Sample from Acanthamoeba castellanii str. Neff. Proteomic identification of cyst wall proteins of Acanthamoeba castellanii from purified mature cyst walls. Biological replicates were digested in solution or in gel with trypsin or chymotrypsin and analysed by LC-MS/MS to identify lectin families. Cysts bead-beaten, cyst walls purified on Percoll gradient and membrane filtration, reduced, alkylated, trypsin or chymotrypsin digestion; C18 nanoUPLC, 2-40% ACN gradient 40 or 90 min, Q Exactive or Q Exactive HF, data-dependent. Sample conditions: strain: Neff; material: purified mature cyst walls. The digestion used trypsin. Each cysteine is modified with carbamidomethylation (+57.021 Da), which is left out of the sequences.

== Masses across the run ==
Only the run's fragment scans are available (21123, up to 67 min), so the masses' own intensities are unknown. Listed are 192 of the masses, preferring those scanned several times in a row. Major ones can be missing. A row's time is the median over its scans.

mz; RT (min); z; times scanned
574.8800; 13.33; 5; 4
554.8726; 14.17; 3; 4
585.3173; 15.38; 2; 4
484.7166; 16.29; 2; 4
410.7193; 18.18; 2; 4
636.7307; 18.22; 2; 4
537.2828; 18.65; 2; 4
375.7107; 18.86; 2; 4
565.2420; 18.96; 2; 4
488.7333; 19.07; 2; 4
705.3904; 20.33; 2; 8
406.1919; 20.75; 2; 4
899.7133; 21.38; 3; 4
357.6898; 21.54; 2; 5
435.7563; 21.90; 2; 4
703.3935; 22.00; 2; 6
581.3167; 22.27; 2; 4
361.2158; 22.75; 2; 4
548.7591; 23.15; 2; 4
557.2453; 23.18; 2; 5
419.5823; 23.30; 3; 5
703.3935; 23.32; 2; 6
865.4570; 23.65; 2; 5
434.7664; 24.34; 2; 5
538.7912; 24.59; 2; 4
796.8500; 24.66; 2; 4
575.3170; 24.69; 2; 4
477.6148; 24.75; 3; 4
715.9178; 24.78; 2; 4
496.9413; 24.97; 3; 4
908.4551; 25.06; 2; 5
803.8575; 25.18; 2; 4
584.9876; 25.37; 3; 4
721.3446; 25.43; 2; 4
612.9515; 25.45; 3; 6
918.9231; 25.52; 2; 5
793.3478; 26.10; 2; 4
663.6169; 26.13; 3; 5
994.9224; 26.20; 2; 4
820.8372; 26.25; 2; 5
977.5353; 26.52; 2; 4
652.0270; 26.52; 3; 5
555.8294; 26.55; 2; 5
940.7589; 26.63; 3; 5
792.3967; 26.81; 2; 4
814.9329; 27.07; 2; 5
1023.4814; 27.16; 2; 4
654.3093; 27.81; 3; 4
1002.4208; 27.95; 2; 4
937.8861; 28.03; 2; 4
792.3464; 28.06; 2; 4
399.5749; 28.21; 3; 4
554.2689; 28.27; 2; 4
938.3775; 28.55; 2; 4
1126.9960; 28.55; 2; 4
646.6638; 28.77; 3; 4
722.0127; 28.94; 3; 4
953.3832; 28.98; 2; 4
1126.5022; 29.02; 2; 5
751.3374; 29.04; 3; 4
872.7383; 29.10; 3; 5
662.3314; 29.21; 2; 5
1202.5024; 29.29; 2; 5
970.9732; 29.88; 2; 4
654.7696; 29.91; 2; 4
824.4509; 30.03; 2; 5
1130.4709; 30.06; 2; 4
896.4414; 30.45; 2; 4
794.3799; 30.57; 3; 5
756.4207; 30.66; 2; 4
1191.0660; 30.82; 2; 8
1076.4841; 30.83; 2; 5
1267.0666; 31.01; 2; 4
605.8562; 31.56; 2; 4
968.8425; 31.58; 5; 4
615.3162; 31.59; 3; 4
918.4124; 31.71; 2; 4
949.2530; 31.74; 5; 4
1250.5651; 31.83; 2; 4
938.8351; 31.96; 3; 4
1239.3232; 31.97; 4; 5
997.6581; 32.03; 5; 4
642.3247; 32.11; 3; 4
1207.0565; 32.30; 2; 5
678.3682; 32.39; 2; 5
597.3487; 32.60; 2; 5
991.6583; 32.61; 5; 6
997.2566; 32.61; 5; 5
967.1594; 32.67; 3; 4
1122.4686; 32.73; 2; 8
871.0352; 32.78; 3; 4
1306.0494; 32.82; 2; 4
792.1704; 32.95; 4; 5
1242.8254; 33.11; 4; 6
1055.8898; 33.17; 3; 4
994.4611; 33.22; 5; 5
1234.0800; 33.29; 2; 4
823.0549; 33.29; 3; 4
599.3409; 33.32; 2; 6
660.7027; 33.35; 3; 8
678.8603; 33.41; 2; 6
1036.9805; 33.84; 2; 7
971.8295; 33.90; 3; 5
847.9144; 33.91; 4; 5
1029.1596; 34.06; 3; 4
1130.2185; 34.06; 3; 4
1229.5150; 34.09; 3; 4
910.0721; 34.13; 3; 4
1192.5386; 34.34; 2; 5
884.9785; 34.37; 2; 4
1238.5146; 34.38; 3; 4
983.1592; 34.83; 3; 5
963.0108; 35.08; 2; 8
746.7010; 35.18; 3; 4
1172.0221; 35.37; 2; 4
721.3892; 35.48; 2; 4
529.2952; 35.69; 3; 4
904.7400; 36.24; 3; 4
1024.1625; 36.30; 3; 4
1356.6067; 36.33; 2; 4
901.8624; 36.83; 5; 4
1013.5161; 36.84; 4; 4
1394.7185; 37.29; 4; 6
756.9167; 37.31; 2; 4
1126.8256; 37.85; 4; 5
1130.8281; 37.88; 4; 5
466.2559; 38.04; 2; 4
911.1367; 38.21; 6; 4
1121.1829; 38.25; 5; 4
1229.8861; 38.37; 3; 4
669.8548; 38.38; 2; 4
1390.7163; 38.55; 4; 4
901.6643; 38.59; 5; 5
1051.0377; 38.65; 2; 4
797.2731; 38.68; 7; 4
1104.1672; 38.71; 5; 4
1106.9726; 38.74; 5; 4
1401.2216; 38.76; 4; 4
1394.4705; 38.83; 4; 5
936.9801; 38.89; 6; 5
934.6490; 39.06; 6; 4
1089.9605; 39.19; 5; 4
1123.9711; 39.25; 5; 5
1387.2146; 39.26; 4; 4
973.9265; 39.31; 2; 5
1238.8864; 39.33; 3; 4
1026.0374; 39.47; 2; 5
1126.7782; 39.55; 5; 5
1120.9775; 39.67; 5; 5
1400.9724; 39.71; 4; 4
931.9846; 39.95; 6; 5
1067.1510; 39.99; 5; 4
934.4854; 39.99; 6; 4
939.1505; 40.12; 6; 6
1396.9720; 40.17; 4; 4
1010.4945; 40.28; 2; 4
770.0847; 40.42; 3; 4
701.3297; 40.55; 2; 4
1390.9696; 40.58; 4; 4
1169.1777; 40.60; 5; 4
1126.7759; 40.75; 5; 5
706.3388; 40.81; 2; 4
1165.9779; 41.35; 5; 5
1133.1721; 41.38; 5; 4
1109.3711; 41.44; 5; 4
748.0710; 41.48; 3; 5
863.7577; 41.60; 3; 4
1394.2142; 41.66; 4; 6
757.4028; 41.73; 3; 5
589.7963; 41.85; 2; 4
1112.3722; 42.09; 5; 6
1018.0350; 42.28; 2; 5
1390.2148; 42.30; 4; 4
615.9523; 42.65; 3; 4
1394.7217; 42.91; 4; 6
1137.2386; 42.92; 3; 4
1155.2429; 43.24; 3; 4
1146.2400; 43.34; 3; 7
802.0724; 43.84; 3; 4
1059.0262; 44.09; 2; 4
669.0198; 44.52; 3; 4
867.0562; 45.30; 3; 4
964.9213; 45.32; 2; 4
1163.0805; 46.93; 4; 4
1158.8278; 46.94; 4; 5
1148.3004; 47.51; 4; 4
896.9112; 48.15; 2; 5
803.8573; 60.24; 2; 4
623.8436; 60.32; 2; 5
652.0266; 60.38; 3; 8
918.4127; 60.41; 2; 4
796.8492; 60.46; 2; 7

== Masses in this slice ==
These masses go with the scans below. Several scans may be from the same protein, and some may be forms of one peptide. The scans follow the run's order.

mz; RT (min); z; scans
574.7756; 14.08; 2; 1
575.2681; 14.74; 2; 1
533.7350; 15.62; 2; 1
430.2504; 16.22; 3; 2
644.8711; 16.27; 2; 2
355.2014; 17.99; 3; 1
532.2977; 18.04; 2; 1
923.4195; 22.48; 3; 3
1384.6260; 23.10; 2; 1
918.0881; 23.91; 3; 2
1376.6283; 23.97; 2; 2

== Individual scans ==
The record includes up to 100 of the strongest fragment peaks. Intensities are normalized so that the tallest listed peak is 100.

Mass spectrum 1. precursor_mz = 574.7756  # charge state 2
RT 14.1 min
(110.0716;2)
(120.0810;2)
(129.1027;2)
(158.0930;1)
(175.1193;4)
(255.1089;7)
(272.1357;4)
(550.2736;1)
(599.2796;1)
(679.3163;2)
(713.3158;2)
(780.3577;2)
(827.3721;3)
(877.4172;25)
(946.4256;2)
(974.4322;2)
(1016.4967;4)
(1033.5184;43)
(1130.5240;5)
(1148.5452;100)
Candidate peptides:
1. DRPTENNFR (99%)
Peak identities: 120.0810 [imm F] | 158.0930 [y1-NH3] | 175.1193 [y1] | 255.1089 [b2-NH3] | 272.1357 [b2] | 550.2736 [y4] | 599.2796 [b5] | 679.3163 [y5] | 713.3158 [b6] | 780.3577 [y6] | 827.3721 [b7] | 877.4172 [y7] | 974.4322 [b8] | 1016.4967 [y8-NH3] | 1033.5184 [y8] | 1148.5452 [precursor]

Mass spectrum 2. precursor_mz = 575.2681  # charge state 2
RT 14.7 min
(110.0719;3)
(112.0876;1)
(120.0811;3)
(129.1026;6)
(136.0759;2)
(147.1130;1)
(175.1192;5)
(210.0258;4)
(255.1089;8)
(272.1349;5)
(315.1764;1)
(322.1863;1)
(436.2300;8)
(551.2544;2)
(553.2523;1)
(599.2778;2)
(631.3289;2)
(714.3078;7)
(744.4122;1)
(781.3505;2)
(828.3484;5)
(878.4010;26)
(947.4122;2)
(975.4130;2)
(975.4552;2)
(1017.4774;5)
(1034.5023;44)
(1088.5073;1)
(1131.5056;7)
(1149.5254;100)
Against scan 1, the neutral mass is about 0.98 Da heavier. Recurring here: scan 1's b2, b5 and y1. Shifted by that mass: scan 1's b6 to 714.3078, b7 to 828.3484, b8 to 975.4130, y4 to 551.2544, y6 to 781.3505.
Candidate peptides:
1. DRPTEN[Deamidated]NFR (99%)
Peak identities: 112.0876 [imm R-NH3] | 120.0811 [imm F] | 175.1192 [y1] | 255.1089 [b2-NH3] | 272.1349 [b2] | 322.1863 [y2] | 436.2300 [y3] | 551.2544 [y4] | 599.2778 [b5] | 714.3078 [b6] | 781.3505 [y6] | 828.3484 [b7] | 878.4010 [y7] | 975.4130 [b8] | 1017.4774 [y8-NH3] | 1034.5023 [y8] | 1149.5254 [precursor]

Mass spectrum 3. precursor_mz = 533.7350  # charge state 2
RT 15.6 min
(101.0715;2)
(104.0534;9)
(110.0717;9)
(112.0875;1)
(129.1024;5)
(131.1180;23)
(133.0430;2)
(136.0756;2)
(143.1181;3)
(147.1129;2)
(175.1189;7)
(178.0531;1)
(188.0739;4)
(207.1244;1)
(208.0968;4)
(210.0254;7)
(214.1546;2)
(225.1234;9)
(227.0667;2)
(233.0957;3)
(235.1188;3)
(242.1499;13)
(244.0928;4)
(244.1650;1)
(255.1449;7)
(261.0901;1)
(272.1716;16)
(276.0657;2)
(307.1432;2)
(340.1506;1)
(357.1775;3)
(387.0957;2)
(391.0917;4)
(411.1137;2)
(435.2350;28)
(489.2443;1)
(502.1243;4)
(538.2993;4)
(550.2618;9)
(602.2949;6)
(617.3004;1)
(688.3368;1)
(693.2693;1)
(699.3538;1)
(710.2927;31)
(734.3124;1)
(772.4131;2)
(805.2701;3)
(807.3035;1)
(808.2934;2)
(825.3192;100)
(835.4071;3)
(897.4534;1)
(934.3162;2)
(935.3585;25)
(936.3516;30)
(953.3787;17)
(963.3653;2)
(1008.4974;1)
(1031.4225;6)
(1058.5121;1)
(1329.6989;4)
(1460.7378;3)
Candidate peptides:
1. LQDCDYPR (99%)
Peak identities: 101.0715 [imm Q] | 112.0875 [imm R-NH3] | 133.0430 [imm C(cam)] | 136.0756 [imm Y] | 175.1189 [y1] | 214.1546 [a2] | 225.1234 [b2-NH3] | 242.1499 [b2] | 244.0928 [QD internal] | 255.1449 [y2-NH3] | 272.1716 [y2] | 276.0657 [DC internal] | 340.1506 [b3-NH3] | 357.1775 [b3] | 391.0917 [DCD internal] | 435.2350 [y3] | 550.2618 [y4] | 693.2693 [y5-NH3] | 710.2927 [y5] | 807.3035 [y6-H2O] | 808.2934 [y6-NH3] | 825.3192 [y6] | 936.3516 [y7-NH3] | 953.3787 [y7]

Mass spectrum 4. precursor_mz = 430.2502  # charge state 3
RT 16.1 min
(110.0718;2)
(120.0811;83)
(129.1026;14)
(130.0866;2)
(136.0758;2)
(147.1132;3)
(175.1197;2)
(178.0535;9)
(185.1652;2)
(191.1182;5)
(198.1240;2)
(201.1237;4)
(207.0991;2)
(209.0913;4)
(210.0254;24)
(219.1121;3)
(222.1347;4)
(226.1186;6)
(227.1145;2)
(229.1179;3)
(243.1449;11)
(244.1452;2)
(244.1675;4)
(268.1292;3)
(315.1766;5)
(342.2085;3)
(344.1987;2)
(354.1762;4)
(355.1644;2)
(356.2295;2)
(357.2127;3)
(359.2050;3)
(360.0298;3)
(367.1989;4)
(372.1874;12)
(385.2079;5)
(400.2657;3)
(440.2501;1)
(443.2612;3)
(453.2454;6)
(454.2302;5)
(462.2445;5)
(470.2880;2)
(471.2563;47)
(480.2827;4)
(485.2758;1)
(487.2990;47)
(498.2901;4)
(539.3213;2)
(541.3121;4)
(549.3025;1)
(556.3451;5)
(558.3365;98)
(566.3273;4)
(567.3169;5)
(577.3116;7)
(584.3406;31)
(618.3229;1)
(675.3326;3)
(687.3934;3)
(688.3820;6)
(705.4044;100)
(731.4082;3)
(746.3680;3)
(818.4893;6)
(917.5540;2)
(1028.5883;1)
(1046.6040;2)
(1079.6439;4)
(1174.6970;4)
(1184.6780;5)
Candidate peptides:
1. NKEVIFASRPK (99%)
Peak identities: 120.0811 [imm F] | 129.1026 [y1-H2O] | 130.0866 [y1-NH3] | 147.1132 [y1] | 191.1182 [FA-CO internal] | 201.1237 [EV-CO internal] | 219.1121 [FA internal] | 226.1186 [b2-NH3] | 229.1179 [EV internal] | 243.1449 [b2] | 244.1675 [y2] | 315.1766 [ASR internal] | 354.1762 [b3-H2O] | 355.1644 [b3-NH3] | 357.2127 [KEV internal] | 372.1874 [b3] | 400.2657 [y3] | 443.2612 [a4] | 453.2454 [b4-H2O] | 454.2302 [b4-NH3] | 462.2445 [FASR internal] | 471.2563 [b4] | 487.2990 [y4] | 541.3121 [y5-NH3] | 556.3451 [a5] | 558.3365 [y5] | 566.3273 [b5-H2O] | 567.3169 [b5-NH3] | 584.3406 [b5] | 687.3934 [y6-H2O] | 688.3820 [y6-NH3] | 705.4044 [y6] | 731.4082 [b6] | 818.4893 [y7] | 917.5540 [y8] | 1028.5883 [y9-H2O] | 1046.6040 [y9] | 1174.6970 [y10]

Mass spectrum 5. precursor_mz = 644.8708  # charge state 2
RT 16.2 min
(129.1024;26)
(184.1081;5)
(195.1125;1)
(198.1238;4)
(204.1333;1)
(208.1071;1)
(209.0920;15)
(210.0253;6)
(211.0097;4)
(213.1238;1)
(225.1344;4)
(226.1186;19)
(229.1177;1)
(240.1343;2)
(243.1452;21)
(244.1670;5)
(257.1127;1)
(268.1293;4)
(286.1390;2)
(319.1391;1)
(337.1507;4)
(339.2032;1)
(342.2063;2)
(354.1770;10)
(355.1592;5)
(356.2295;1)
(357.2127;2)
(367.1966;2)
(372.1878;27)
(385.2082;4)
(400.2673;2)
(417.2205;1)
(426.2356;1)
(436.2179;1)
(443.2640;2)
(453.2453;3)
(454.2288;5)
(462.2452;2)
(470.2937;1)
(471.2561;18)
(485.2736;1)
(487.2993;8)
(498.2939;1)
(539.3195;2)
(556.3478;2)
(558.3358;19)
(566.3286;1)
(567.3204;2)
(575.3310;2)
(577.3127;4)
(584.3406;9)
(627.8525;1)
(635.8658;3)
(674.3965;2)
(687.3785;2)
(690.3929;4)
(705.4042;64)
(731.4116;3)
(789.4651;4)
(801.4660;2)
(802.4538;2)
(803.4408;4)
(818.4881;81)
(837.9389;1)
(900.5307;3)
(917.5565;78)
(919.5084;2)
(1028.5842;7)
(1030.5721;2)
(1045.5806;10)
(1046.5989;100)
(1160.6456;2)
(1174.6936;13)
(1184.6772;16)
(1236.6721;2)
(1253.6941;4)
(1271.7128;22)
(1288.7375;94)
Same neutral mass as scan 4, at another charge and at about the same time. The peaks in common include that scan's y3, y4, y5, y6, y7, y8, y9 and y10.
Candidate peptides:
1. NKEVIFASRPK (99%)
Peak identities: 129.1024 [y1-H2O] | 225.1344 [b2-H2O] | 226.1186 [b2-NH3] | 229.1177 [EV internal] | 243.1452 [b2] | 244.1670 [y2] | 339.2032 [KEV-H2O internal] | 354.1770 [b3-H2O] | 355.1592 [b3-NH3] | 357.2127 [KEV internal] | 372.1878 [b3] | 400.2673 [y3] | 443.2640 [a4] | 453.2453 [b4-H2O] | 454.2288 [b4-NH3] | 462.2452 [FASR internal] | 470.2937 [KEVI internal] | 471.2561 [b4] | 487.2993 [y4] | 556.3478 [a5] | 558.3358 [y5] | 566.3286 [b5-H2O] | 584.3406 [b5] | 635.8658 [precursor-H2O++] | 705.4042 [y6] | 731.4116 [b6] | 801.4660 [y7-NH3] | 818.4881 [y7] | 900.5307 [y8-NH3] | 917.5565 [y8] | 1028.5842 [y9-H2O] | 1045.5806 [b9] | 1046.5989 [y9] | 1174.6936 [y10] | 1288.7375 [precursor]

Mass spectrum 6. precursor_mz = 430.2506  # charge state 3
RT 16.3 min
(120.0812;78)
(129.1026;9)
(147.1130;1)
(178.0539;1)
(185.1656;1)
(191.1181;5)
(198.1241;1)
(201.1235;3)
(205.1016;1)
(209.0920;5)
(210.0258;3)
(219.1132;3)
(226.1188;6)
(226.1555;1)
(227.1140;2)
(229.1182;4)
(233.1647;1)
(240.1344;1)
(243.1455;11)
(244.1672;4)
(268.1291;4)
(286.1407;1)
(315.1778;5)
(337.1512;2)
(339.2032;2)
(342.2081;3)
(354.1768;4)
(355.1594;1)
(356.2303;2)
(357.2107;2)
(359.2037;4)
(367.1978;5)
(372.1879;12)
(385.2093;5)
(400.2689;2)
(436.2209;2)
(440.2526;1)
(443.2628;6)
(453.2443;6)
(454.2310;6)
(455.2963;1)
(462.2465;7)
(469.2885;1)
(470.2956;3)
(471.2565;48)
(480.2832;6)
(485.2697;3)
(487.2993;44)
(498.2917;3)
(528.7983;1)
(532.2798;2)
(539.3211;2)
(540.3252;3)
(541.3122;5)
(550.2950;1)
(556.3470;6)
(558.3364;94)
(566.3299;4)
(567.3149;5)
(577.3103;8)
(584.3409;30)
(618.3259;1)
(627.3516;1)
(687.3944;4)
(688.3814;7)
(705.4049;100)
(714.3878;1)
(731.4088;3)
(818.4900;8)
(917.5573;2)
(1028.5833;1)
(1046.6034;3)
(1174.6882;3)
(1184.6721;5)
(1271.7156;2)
Same precursor as scan 4 and at about the same time. Shared peaks include scan 4's y3, y4, y5, y6, y7, y8, y9 and y10.
Candidate peptides:
1. NKEVIFASRPK (99%)
Peak identities: 120.0812 [imm F] | 129.1026 [y1-H2O] | 147.1130 [y1] | 191.1181 [FA-CO internal] | 201.1235 [EV-CO internal] | 219.1132 [FA internal] | 226.1188 [b2-NH3] | 226.1555 [y2-H2O] | 229.1182 [EV internal] | 243.1455 [b2] | 244.1672 [y2] | 315.1778 [ASR internal] | 339.2032 [KEV-H2O internal] | 354.1768 [b3-H2O] | 355.1594 [b3-NH3] | 357.2107 [KEV internal] | 372.1879 [b3] | 400.2689 [y3] | 443.2628 [a4] | 453.2443 [b4-H2O] | 454.2310 [b4-NH3] | 462.2465 [FASR internal] | 469.2885 [y4-H2O] | 470.2956 [KEVI internal] | 471.2565 [b4] | 487.2993 [y4] | 540.3252 [y5-H2O] | 541.3122 [y5-NH3] | 556.3470 [a5] | 558.3364 [y5] | 566.3299 [b5-H2O] | 567.3149 [b5-NH3] | 584.3409 [b5] | 687.3944 [y6-H2O] | 688.3814 [y6-NH3] | 705.4049 [y6] | 714.3878 [b6-NH3] | 731.4088 [b6] | 818.4900 [y7] | 917.5573 [y8] | 1028.5833 [y9-H2O] | 1046.6034 [y9] | 1174.6882 [y10]

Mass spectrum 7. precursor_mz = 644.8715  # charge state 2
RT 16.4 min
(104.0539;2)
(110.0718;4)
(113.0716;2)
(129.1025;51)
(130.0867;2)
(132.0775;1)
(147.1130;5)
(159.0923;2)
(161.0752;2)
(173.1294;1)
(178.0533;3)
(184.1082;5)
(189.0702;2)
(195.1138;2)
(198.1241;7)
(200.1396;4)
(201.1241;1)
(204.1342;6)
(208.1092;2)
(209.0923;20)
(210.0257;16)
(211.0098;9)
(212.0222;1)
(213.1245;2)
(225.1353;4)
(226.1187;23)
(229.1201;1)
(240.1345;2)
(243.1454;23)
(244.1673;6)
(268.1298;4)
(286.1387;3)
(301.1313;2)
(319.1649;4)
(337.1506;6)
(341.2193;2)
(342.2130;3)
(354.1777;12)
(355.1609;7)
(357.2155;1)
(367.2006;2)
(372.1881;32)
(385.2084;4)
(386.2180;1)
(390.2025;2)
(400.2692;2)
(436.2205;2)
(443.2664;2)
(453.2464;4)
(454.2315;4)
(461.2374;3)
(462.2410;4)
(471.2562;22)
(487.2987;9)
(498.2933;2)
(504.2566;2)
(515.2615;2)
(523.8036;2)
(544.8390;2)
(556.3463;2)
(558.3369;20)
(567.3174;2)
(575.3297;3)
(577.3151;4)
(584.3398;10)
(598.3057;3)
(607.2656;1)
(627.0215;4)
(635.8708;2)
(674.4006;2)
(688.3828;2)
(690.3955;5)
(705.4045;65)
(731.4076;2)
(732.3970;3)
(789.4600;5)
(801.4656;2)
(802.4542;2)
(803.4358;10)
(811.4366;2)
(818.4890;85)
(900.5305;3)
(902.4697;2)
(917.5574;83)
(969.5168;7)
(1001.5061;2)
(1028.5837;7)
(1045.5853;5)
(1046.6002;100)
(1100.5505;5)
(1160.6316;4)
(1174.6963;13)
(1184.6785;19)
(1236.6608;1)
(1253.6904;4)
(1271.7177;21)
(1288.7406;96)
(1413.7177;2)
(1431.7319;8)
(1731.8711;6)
Same neutral mass as scan 4, at another charge and at about the same time. Recurring here: scan 4's y3, y4, y5, y6, y7, y8, y9 and y10.
Candidate peptides:
1. NKEVIFASRPK (99%)
Peak identities: 129.1025 [y1-H2O] | 130.0867 [y1-NH3] | 147.1130 [y1] | 201.1241 [EV-CO internal] | 225.1353 [b2-H2O] | 226.1187 [b2-NH3] | 229.1201 [EV internal] | 243.1454 [b2] | 244.1673 [y2] | 354.1777 [b3-H2O] | 355.1609 [b3-NH3] | 357.2155 [KEV internal] | 372.1881 [b3] | 400.2692 [y3] | 453.2464 [b4-H2O] | 454.2315 [b4-NH3] | 471.2562 [b4] | 487.2987 [y4] | 523.8036 [y9++] | 556.3463 [a5] | 558.3369 [y5] | 567.3174 [b5-NH3] | 584.3398 [b5] | 635.8708 [precursor-H2O++] | 688.3828 [y6-NH3] | 705.4045 [y6] | 731.4076 [b6] | 801.4656 [y7-NH3] | 802.4542 [b7] | 818.4890 [y7] | 900.5305 [y8-NH3] | 917.5574 [y8] | 1028.5837 [y9-H2O] | 1045.5853 [b9] | 1046.6002 [y9] | 1174.6963 [y10] | 1288.7406 [precursor]

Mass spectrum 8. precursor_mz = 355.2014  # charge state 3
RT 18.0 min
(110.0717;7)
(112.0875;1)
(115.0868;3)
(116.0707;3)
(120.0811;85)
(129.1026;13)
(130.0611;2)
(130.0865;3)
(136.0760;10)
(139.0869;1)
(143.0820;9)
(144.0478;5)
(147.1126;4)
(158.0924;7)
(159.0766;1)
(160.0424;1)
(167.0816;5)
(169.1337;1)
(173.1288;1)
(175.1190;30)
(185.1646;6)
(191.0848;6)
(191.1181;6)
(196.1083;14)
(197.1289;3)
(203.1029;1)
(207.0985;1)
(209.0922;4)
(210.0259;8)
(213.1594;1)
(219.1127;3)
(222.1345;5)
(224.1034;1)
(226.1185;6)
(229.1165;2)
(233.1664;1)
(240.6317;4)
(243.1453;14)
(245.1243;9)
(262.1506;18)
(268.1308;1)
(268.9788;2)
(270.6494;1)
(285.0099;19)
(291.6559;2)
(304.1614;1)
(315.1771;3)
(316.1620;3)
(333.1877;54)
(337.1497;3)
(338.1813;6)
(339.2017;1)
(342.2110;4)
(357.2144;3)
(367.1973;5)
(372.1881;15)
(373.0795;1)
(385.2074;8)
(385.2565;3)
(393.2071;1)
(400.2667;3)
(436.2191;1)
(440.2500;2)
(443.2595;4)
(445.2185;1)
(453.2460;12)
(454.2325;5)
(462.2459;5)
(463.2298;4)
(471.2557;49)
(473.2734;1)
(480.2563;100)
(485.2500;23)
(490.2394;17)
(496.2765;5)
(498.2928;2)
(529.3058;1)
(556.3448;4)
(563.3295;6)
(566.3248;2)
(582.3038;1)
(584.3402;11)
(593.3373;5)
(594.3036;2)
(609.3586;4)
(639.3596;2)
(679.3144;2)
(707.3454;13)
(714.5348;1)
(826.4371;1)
Compared with scan 5, this peptide measures about 225.14 Da lighter. The peaks in common include scan 5's b2, b3, b4 and b5. Shifted by that mass: that scan's y3 to 175.1190 (y1 here), y4 to 262.1506 (y2 here), y5 to 333.1877 (y3 here), y6 to 480.2563 (y4 here), y7 to 593.3373 (y5 here).
Candidate peptides:
1. NKEVIFASR (99%)
Peak identities: 112.0875 [imm R-NH3] | 120.0811 [imm F] | 158.0924 [y1-NH3] | 159.0766 [AS internal] | 175.1190 [y1] | 185.1646 [VI-CO internal] | 191.1181 [FA-CO internal] | 213.1594 [VI internal] | 219.1127 [FA internal] | 226.1185 [b2-NH3] | 229.1165 [EV internal] | 240.6317 [y4++] | 243.1453 [b2] | 245.1243 [y2-NH3] | 262.1506 [y2] | 315.1771 [y3-H2O] | 316.1620 [y3-NH3] | 333.1877 [y3] | 339.2017 [KEV-H2O internal] | 357.2144 [KEV internal] | 372.1881 [b3] | 443.2595 [a4] | 453.2460 [b4-H2O] | 454.2325 [b4-NH3] | 462.2459 [y4-H2O] | 463.2298 [y4-NH3] | 471.2557 [b4] | 480.2563 [y4] | 556.3448 [a5] | 566.3248 [b5-H2O] | 584.3402 [b5] | 593.3373 [y5]

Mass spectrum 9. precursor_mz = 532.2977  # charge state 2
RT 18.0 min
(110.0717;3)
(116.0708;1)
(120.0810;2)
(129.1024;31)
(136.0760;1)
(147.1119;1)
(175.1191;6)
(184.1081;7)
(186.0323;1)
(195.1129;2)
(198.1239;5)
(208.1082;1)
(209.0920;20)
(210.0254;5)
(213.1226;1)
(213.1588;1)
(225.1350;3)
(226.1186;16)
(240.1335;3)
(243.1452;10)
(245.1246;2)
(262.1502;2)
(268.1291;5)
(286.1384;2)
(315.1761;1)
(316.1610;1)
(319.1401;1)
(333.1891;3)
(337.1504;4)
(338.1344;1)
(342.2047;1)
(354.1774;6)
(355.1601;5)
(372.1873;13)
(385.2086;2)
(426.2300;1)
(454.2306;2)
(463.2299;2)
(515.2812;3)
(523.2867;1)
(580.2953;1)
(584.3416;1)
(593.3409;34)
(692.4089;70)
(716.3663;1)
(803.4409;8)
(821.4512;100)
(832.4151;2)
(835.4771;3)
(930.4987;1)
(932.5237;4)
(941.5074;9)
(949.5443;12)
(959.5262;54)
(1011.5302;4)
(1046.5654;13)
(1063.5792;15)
Same neutral mass as scan 8, at another charge and at about the same time. Recurring here: that scan's b2, b3, b5, y1, y2, y3 and y5.
Candidate peptides:
1. NKEVIFASR (99%)
Peak identities: 120.0810 [imm F] | 175.1191 [y1] | 213.1588 [VI internal] | 225.1350 [b2-H2O] | 226.1186 [b2-NH3] | 243.1452 [b2] | 245.1246 [y2-NH3] | 262.1502 [y2] | 315.1761 [y3-H2O] | 316.1610 [y3-NH3] | 333.1891 [y3] | 342.2047 [EVI internal] | 354.1774 [b3-H2O] | 355.1601 [b3-NH3] | 372.1873 [b3] | 454.2306 [b4-NH3] | 463.2299 [y4-NH3] | 584.3416 [b5] | 593.3409 [y5] | 692.4089 [y6] | 803.4409 [y7-H2O] | 821.4512 [y7] | 932.5237 [y8-NH3] | 949.5443 [y8]

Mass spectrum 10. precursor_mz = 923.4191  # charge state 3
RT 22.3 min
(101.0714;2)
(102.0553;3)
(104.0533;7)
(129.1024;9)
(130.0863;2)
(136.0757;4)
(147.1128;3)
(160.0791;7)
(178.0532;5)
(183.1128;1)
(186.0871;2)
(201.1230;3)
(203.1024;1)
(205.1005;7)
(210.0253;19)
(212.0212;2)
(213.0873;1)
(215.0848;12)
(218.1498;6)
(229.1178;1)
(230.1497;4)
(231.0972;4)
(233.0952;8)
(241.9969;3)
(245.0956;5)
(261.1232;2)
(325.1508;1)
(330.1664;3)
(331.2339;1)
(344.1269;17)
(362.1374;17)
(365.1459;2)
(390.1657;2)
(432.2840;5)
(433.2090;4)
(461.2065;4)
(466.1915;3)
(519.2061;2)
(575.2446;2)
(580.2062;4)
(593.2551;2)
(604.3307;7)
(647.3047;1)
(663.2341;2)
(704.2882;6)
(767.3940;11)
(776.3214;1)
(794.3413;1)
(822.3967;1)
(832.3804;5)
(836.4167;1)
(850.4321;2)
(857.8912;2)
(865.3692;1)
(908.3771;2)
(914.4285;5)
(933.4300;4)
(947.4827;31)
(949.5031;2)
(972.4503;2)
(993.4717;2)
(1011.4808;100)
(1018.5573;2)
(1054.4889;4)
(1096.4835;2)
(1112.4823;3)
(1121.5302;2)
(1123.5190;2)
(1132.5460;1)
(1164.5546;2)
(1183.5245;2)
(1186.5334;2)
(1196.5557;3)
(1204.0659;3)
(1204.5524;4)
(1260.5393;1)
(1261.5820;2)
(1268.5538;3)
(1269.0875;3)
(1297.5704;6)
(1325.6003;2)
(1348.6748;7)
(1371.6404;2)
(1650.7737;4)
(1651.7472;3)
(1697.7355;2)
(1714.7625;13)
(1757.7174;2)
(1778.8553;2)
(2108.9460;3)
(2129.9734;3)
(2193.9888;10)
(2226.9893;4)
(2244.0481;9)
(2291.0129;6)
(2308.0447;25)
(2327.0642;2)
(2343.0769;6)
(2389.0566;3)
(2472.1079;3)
Candidate peptides:
1. MTEVNSYTKPYEEGQPM[Oxidation]YGDTIAK (99%)
Peak identities: 101.0714 [imm Q] | 102.0553 [imm E] | 104.0533 [imm M] | 129.1024 [y1-H2O] | 130.0863 [y1-NH3] | 136.0757 [imm Y] | 147.1128 [y1] | 186.0871 [GQ internal] | 201.1230 [y2-NH3] | 203.1024 [TE-CO internal] | 205.1005 [a2] | 213.0873 [TE-H2O internal] | 215.0848 [b2-H2O] | 218.1498 [y2] | 229.1178 [EV internal] | 230.1497 [TK internal] | 231.0972 [TE internal] | 233.0952 [b2] | 245.0956 [PM[Oxidation] internal] | 261.1232 [PY internal] | 330.1664 [TEV internal] | 331.2339 [y3] | 344.1269 [b3-H2O] | 362.1374 [b3] | 365.1459 [NSY internal] | 390.1657 [PYE internal] | 432.2840 [y4] | 433.2090 [a4] | 461.2065 [b4] | 466.1915 [NSYT internal] | 519.2061 [PYEE internal] | 575.2446 [b5] | 580.2062 [PM[Oxidation]YGD internal] | 604.3307 [y6] | 704.2882 [PYEEGQ internal] | 767.3940 [y7] | 850.4321 [y8-CH4SO] | 857.8912 [y15++] | 908.3771 [b8-H2O] | 914.4285 [y8] | 947.4827 [y9-CH4SO] | 972.4503 [y17++] | 993.4717 [y9-H2O] | 1011.4808 [y9] | 1054.4889 [b9] | 1121.5302 [y10-H2O] | 1196.5557 [y11] | 1204.0659 [y21++] | 1297.5704 [b11-NH3] | 1325.6003 [y12] | 1650.7737 [y15-CH4SO] | 1697.7355 [y15-NH3] | 1714.7625 [y15] | 1778.8553 [y16-CH4SO] | 2193.9888 [y19] | 2244.0481 [y20-CH4SO] | 2291.0129 [y20-NH3] | 2308.0447 [y20]

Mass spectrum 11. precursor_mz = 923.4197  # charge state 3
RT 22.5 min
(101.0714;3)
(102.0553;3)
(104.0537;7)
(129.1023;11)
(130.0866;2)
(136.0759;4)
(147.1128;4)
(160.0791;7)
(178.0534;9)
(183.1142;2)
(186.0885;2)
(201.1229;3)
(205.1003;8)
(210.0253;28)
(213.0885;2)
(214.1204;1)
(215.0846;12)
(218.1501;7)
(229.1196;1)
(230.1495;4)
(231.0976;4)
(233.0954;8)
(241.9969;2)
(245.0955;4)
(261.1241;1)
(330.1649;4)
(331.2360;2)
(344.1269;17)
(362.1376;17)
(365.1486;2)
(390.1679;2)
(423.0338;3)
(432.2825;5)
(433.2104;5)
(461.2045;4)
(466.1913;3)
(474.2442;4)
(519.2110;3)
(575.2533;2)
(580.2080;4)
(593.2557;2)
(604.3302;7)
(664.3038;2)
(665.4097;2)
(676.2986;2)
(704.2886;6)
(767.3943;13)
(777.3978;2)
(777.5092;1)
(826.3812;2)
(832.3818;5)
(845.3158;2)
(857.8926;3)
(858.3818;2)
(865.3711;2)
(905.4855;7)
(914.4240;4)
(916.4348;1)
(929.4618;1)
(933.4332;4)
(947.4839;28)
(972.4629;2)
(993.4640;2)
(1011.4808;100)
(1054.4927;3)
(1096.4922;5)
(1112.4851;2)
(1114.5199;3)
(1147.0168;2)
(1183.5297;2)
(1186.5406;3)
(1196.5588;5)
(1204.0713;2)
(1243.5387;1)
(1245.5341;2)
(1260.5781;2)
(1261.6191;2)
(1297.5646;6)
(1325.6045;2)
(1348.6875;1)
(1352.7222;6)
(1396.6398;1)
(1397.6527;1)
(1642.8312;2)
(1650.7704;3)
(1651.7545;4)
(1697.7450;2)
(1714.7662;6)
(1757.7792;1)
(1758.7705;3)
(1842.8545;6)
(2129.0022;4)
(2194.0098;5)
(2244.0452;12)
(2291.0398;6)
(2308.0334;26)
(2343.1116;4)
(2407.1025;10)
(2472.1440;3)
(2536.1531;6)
Same precursor as scan 10 and at about the same time. The peaks in common include that scan's y11, y12, y15, y15++, y17++, y19, y20 and y21++.
Candidate peptides:
1. MTEVNSYTKPYEEGQPM[Oxidation]YGDTIAK (99%)
Peak identities: 101.0714 [imm Q] | 102.0553 [imm E] | 104.0537 [imm M] | 129.1023 [y1-H2O] | 130.0866 [y1-NH3] | 136.0759 [imm Y] | 147.1128 [y1] | 186.0885 [GQ internal] | 201.1229 [y2-NH3] | 205.1003 [a2] | 213.0885 [TE-H2O internal] | 214.1204 [VN internal] | 215.0846 [b2-H2O] | 218.1501 [y2] | 229.1196 [EV internal] | 230.1495 [TK internal] | 231.0976 [TE internal] | 233.0954 [b2] | 245.0955 [PM[Oxidation] internal] | 261.1241 [PY internal] | 330.1649 [TEV internal] | 331.2360 [y3] | 344.1269 [b3-H2O] | 362.1376 [b3] | 365.1486 [NSY internal] | 390.1679 [PYE internal] | 432.2825 [y4] | 433.2104 [a4] | 461.2045 [b4] | 466.1913 [NSYT internal] | 519.2110 [PYEE internal] | 575.2533 [b5] | 580.2080 [PM[Oxidation]YGD internal] | 604.3302 [y6] | 704.2886 [PYEEGQ internal] | 767.3943 [y7] | 857.8926 [y15++] | 914.4240 [y8] | 947.4839 [y9-CH4SO] | 972.4629 [y17++] | 993.4640 [y9-H2O] | 1011.4808 [y9] | 1054.4927 [b9] | 1196.5588 [y11] | 1204.0713 [y21++] | 1297.5646 [b11-NH3] | 1325.6045 [y12] | 1650.7704 [y15-CH4SO] | 1697.7450 [y15-NH3] | 1714.7662 [y15] | 1757.7792 [b15] | 1842.8545 [y16] | 2194.0098 [y19] | 2244.0452 [y20-CH4SO] | 2291.0398 [y20-NH3] | 2308.0334 [y20] | 2343.1116 [y21-CH4SO] | 2407.1025 [y21] | 2472.1440 [y22-CH4SO] | 2536.1531 [y22]

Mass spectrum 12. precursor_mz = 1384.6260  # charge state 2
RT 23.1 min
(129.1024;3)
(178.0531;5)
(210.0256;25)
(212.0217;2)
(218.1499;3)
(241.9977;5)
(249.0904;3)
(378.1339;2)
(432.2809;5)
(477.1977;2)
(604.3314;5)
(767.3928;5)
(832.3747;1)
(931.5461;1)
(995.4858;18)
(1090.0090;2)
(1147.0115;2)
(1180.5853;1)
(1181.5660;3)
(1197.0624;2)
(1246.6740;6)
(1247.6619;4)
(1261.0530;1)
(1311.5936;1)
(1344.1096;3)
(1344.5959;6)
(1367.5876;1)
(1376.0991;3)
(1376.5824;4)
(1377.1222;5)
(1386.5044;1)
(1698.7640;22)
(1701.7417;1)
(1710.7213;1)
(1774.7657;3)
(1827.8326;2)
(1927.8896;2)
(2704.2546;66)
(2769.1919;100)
The same neutral mass as scan 11, at another charge. A modification may sit on another residue here, which would move the fragments between the two sites. The peaks in common include that scan's y2, y4, y6 and y7.
Candidate peptides:
1. M[Oxidation]TEVNSYTKPYEEGQPMYGDTIAK (99%)
Peak identities: 129.1024 [y1-H2O] | 218.1499 [y2] | 249.0904 [b2] | 378.1339 [b3] | 432.2809 [y4] | 477.1977 [b4] | 604.3314 [y6] | 767.3928 [y7] | 995.4858 [y9] | 1376.0991 [precursor-NH3++] | 1698.7640 [y15] | 1927.8896 [y17]

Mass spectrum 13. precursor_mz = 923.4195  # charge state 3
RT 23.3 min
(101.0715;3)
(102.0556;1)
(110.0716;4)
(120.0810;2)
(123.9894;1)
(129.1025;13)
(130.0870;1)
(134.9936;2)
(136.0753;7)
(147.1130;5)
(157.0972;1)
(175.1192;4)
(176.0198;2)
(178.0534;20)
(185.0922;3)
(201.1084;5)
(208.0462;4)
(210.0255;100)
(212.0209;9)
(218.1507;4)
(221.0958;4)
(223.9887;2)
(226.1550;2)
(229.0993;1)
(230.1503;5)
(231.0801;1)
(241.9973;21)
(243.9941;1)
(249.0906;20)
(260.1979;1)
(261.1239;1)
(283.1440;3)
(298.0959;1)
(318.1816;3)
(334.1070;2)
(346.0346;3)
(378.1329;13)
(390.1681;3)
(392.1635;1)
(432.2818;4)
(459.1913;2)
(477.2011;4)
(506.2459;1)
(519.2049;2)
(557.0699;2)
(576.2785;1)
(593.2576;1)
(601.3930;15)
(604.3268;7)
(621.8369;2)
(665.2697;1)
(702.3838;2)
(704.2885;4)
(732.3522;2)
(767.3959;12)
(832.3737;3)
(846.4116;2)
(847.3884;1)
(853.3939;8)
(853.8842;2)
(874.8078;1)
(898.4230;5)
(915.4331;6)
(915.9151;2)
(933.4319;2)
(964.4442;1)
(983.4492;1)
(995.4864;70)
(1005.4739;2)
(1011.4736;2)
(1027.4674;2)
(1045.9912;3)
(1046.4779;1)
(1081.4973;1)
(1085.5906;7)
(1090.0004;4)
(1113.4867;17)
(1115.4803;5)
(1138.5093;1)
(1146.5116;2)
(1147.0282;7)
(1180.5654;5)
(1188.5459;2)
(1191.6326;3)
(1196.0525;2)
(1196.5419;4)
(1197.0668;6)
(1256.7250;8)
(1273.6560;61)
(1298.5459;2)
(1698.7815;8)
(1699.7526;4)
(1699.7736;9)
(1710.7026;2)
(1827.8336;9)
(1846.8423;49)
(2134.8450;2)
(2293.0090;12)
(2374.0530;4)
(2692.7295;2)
Same precursor as scan 11. A modification may sit on another residue here, which would move the fragments between the two sites. Shared peaks include that scan's y1, y2, y4, y6 and y7.
Candidate peptides:
1. M[Oxidation]TEVNSYTKPYEEGQPMYGDTIAK (99%)
Peak identities: 101.0715 [imm Q] | 102.0556 [imm E] | 129.1025 [y1-H2O] | 130.0870 [y1-NH3] | 136.0753 [imm Y] | 147.1130 [y1] | 185.0922 [b2-CH4SO] | 218.1507 [y2] | 221.0958 [a2] | 231.0801 [b2-H2O] | 249.0906 [b2] | 378.1329 [b3] | 390.1681 [PYE internal] | 392.1635 [PMY internal] | 432.2818 [y4] | 459.1913 [b4-H2O] | 477.2011 [b4] | 519.2049 [PYEE internal] | 604.3268 [y6] | 704.2885 [PYEEGQ internal] | 767.3959 [y7] | 898.4230 [y8] | 964.4442 [y17++] | 995.4864 [y9] | 1045.9912 [y18++] | 1146.5116 [y20++] | 1180.5654 [y11] | 1196.0525 [y21++] | 1698.7815 [y15] | 1699.7736 [y15 13C]

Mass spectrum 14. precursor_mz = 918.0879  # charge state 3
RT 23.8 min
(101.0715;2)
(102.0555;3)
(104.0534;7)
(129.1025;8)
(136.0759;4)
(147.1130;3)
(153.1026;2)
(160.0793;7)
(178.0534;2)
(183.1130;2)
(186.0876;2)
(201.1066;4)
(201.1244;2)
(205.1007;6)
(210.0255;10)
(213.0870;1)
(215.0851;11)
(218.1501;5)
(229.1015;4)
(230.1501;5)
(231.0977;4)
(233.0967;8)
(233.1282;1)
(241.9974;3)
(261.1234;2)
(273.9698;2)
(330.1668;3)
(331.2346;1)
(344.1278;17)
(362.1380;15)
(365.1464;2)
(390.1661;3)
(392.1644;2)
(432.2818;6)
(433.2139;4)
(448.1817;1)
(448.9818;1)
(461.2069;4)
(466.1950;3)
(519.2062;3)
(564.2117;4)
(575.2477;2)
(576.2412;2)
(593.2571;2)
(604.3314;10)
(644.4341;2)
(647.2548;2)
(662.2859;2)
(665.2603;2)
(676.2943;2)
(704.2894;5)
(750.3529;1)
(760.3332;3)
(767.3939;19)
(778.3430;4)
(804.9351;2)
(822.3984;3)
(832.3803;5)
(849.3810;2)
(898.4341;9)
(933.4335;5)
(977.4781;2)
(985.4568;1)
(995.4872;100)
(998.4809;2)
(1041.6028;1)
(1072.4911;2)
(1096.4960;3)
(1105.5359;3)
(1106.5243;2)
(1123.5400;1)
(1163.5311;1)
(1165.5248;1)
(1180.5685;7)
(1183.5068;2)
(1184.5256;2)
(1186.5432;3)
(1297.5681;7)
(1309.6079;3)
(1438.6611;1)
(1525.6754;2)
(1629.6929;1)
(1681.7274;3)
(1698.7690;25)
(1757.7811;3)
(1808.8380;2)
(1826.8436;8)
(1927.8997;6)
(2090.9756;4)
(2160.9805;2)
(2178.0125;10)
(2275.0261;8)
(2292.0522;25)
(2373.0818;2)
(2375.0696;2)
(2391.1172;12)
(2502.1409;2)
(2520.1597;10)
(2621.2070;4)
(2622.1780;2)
Against scan 10, this peptide measures about 15.99 Da lighter. The peaks in common include scan 10's b4, b5, y1, y2, y3, y4, y6 and y7. Shifted by that mass: scan 10's y8 to 898.4341, y9 to 995.4872, y11 to 1180.5685, y12 to 1309.6079, y15 to 1698.7690.
Candidate peptides:
1. MTEVNSYTKPYEEGQPMYGDTIAK (99%)
Peak identities: 101.0715 [imm Q] | 102.0555 [imm E] | 104.0534 [imm M] | 129.1025 [y1-H2O] | 136.0759 [imm Y] | 147.1130 [y1] | 186.0876 [GQ internal] | 201.1066 [PM-CO internal] | 201.1244 [y2-NH3] | 205.1007 [a2] | 213.0870 [TE-H2O internal] | 215.0851 [b2-H2O] | 218.1501 [y2] | 229.1015 [PM internal] | 230.1501 [TK internal] | 231.0977 [TE internal] | 233.0967 [b2] | 233.1282 [PY-CO internal] | 261.1234 [PY internal] | 330.1668 [TEV internal] | 331.2346 [y3] | 344.1278 [b3-H2O] | 362.1380 [b3] | 365.1464 [NSY internal] | 390.1661 [PYE internal] | 392.1644 [PMY internal] | 432.2818 [y4] | 433.2139 [a4] | 461.2069 [b4] | 466.1950 [NSYT internal] | 519.2062 [PYEE internal] | 564.2117 [PMYGD internal] | 575.2477 [b5] | 604.3314 [y6] | 662.2859 [b6] | 665.2603 [PMYGDT internal] | 704.2894 [PYEEGQ internal] | 767.3939 [y7] | 898.4341 [y8] | 977.4781 [y9-H2O] | 995.4872 [y9] | 1105.5359 [y10-H2O] | 1106.5243 [y10-NH3] | 1123.5400 [y10] | 1163.5311 [y11-NH3] | 1180.5685 [y11] | 1297.5681 [b11-NH3] | 1309.6079 [y12] | 1438.6611 [y13] | 1698.7690 [y15] | 1757.7811 [b15] | 1808.8380 [y16-H2O] | 1927.8997 [y17] | 2090.9756 [y18] | 2160.9805 [y19-NH3] | 2178.0125 [y19] | 2275.0261 [y20-NH3] | 2292.0522 [y20] | 2391.1172 [y21] | 2502.1409 [y22-H2O] | 2520.1597 [y22] | 2621.2070 [y23]

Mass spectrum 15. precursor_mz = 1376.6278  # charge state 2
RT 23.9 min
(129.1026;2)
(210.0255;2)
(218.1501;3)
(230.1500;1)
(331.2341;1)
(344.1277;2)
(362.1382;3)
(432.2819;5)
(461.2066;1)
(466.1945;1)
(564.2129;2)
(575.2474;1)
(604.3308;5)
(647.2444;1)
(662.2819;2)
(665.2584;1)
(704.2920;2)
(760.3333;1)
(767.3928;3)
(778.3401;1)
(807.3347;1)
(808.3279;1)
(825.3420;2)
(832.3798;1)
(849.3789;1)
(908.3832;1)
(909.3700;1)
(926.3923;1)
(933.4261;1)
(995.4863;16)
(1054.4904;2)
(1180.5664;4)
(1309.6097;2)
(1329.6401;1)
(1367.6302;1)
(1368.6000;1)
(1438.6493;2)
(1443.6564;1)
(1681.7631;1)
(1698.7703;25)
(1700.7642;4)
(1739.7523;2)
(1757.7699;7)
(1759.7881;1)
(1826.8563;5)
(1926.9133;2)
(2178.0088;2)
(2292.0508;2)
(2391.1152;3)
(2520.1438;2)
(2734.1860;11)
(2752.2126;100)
Same neutral mass as scan 14, in a different charge state and at about the same time. Shared peaks include that scan's y11, y12, y13, y15, y19, y20, y21 and y22.
Candidate peptides:
1. MTEVNSYTKPYEEGQPMYGDTIAK (99%)
Peak identities: 129.1026 [y1-H2O] | 218.1501 [y2] | 230.1500 [TK internal] | 331.2341 [y3] | 344.1277 [b3-H2O] | 362.1382 [b3] | 432.2819 [y4] | 461.2066 [b4] | 466.1945 [NSYT internal] | 564.2129 [PMYGD internal] | 575.2474 [b5] | 604.3308 [y6] | 662.2819 [b6] | 665.2584 [PMYGDT internal] | 704.2920 [PYEEGQ internal] | 767.3928 [y7] | 778.3401 [b13-NH3++] | 807.3347 [b7-H2O] | 825.3420 [b7] | 908.3832 [b8-H2O] | 909.3700 [b8-NH3] | 926.3923 [b8] | 995.4863 [y9] | 1054.4904 [b9] | 1180.5664 [y11] | 1309.6097 [y12] | 1367.6302 [precursor-H2O++] | 1438.6493 [y13] | 1443.6564 [b12] | 1698.7703 [y15] | 1739.7523 [b15-H2O] | 1757.7699 [b15] | 1826.8563 [y16] | 2178.0088 [y19] | 2292.0508 [y20] | 2391.1152 [y21] | 2520.1438 [y22]

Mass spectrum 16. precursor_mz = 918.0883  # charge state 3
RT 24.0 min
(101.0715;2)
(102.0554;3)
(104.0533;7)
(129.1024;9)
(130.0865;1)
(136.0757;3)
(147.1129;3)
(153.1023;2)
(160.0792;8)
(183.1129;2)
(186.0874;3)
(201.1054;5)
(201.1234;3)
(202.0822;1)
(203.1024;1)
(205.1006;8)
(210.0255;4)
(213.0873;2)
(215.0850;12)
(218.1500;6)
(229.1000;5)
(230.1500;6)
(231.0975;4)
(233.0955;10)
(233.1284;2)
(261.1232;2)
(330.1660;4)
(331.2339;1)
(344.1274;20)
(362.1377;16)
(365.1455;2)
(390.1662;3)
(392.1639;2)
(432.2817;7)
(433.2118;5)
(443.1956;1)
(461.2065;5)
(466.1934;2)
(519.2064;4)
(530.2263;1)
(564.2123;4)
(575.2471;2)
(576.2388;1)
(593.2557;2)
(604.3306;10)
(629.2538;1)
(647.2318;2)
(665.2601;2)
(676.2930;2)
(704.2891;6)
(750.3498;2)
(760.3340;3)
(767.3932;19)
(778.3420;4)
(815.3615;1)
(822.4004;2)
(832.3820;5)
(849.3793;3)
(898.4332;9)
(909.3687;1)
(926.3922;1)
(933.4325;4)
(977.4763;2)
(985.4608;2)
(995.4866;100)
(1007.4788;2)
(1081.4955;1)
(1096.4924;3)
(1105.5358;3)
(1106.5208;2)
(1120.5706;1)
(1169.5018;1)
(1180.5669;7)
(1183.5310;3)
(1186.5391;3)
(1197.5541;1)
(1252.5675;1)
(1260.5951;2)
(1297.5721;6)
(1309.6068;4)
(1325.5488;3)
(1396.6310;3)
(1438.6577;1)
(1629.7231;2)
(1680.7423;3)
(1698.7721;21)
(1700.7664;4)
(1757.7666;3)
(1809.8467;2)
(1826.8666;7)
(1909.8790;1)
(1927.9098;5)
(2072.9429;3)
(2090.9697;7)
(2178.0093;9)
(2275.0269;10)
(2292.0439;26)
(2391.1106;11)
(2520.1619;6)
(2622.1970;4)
Same precursor as scan 14 and at about the same time. Recurring here: that scan's y13, y15, y17, y18, y19, y20, y21 and y22.
Candidate peptides:
1. MTEVNSYTKPYEEGQPMYGDTIAK (99%)
Peak identities: 101.0715 [imm Q] | 102.0554 [imm E] | 104.0533 [imm M] | 129.1024 [y1-H2O] | 130.0865 [y1-NH3] | 136.0757 [imm Y] | 147.1129 [y1] | 186.0874 [GQ internal] | 201.1054 [PM-CO internal] | 201.1234 [y2-NH3] | 202.0822 [NS internal] | 203.1024 [TE-CO internal] | 205.1006 [a2] | 213.0873 [TE-H2O internal] | 215.0850 [b2-H2O] | 218.1500 [y2] | 229.1000 [PM internal] | 230.1500 [TK internal] | 231.0975 [TE internal] | 233.0955 [b2] | 233.1284 [PY-CO internal] | 261.1232 [PY internal] | 330.1660 [TEV internal] | 331.2339 [y3] | 344.1274 [b3-H2O] | 362.1377 [b3] | 365.1455 [NSY internal] | 390.1662 [PYE internal] | 392.1639 [PMY internal] | 432.2817 [y4] | 433.2118 [a4] | 443.1956 [b4-H2O] | 461.2065 [b4] | 466.1934 [NSYT internal] | 519.2064 [PYEE internal] | 564.2123 [PMYGD internal] | 575.2471 [b5] | 604.3306 [y6] | 665.2601 [PMYGDT internal] | 704.2891 [PYEEGQ internal] | 767.3932 [y7] | 778.3420 [b13-NH3++] | 815.3615 [b14++] | 898.4332 [y8] | 909.3687 [b8-NH3] | 926.3922 [b8] | 977.4763 [y9-H2O] | 995.4866 [y9] | 1105.5358 [y10-H2O] | 1106.5208 [y10-NH3] | 1180.5669 [y11] | 1260.5951 [y22++] | 1297.5721 [b11-NH3] | 1309.6068 [y12] | 1438.6577 [y13] | 1629.7231 [b14] | 1698.7721 [y15] | 1757.7666 [b15] | 1809.8467 [y16-NH3] | 1826.8666 [y16] | 1927.9098 [y17] | 2090.9697 [y18] | 2178.0093 [y19] | 2275.0269 [y20-NH3] | 2292.0439 [y20] | 2391.1106 [y21] | 2520.1619 [y22]

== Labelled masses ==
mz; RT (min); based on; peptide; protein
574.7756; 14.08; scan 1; DRPTENNFR; Oxidoreductase, zincbinding dehydrogenase superfamily protein (L8GYF9)
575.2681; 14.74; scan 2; DRPTEN[Deamidated]NFR; Oxidoreductase, zincbinding dehydrogenase superfamily protein (L8GYF9)
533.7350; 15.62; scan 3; LQDCDYPR; Oxidoreductase, zincbinding dehydrogenase superfamily protein (L8GYF9)
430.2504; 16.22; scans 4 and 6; NKEVIFASRPK; Oxidoreductase, zincbinding dehydrogenase superfamily protein (L8GYF9)
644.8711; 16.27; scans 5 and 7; NKEVIFASRPK; Oxidoreductase, zincbinding dehydrogenase superfamily protein (L8GYF9)
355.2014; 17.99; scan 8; NKEVIFASR; Oxidoreductase, zincbinding dehydrogenase superfamily protein (L8GYF9)
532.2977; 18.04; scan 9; NKEVIFASR; Oxidoreductase, zincbinding dehydrogenase superfamily protein (L8GYF9)
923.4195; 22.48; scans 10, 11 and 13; MTEVNSYTKPYEEGQPM[Oxidation]YGDTIAK; Oxidoreductase, zincbinding dehydrogenase superfamily protein (L8GYF9)
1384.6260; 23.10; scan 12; M[Oxidation]TEVNSYTKPYEEGQPMYGDTIAK; Oxidoreductase, zincbinding dehydrogenase superfamily protein (L8GYF9)
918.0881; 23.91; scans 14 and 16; MTEVNSYTKPYEEGQPMYGDTIAK; Oxidoreductase, zincbinding dehydrogenase superfamily protein (L8GYF9)
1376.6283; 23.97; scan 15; MTEVNSYTKPYEEGQPMYGDTIAK; Oxidoreductase, zincbinding dehydrogenase superfamily protein (L8GYF9)

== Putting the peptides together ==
- Scans 1, 2, 3, 4, 5, 6, 7, 8, 9, 10, 11, 12, 13, 14, 15 and 16: 5 peptides of Oxidoreductase, zincbinding dehydrogenase superfamily protein (ACA1_315630, L8GYF9). These scans cover residues 8-35 and 59-82 of its 348 residues.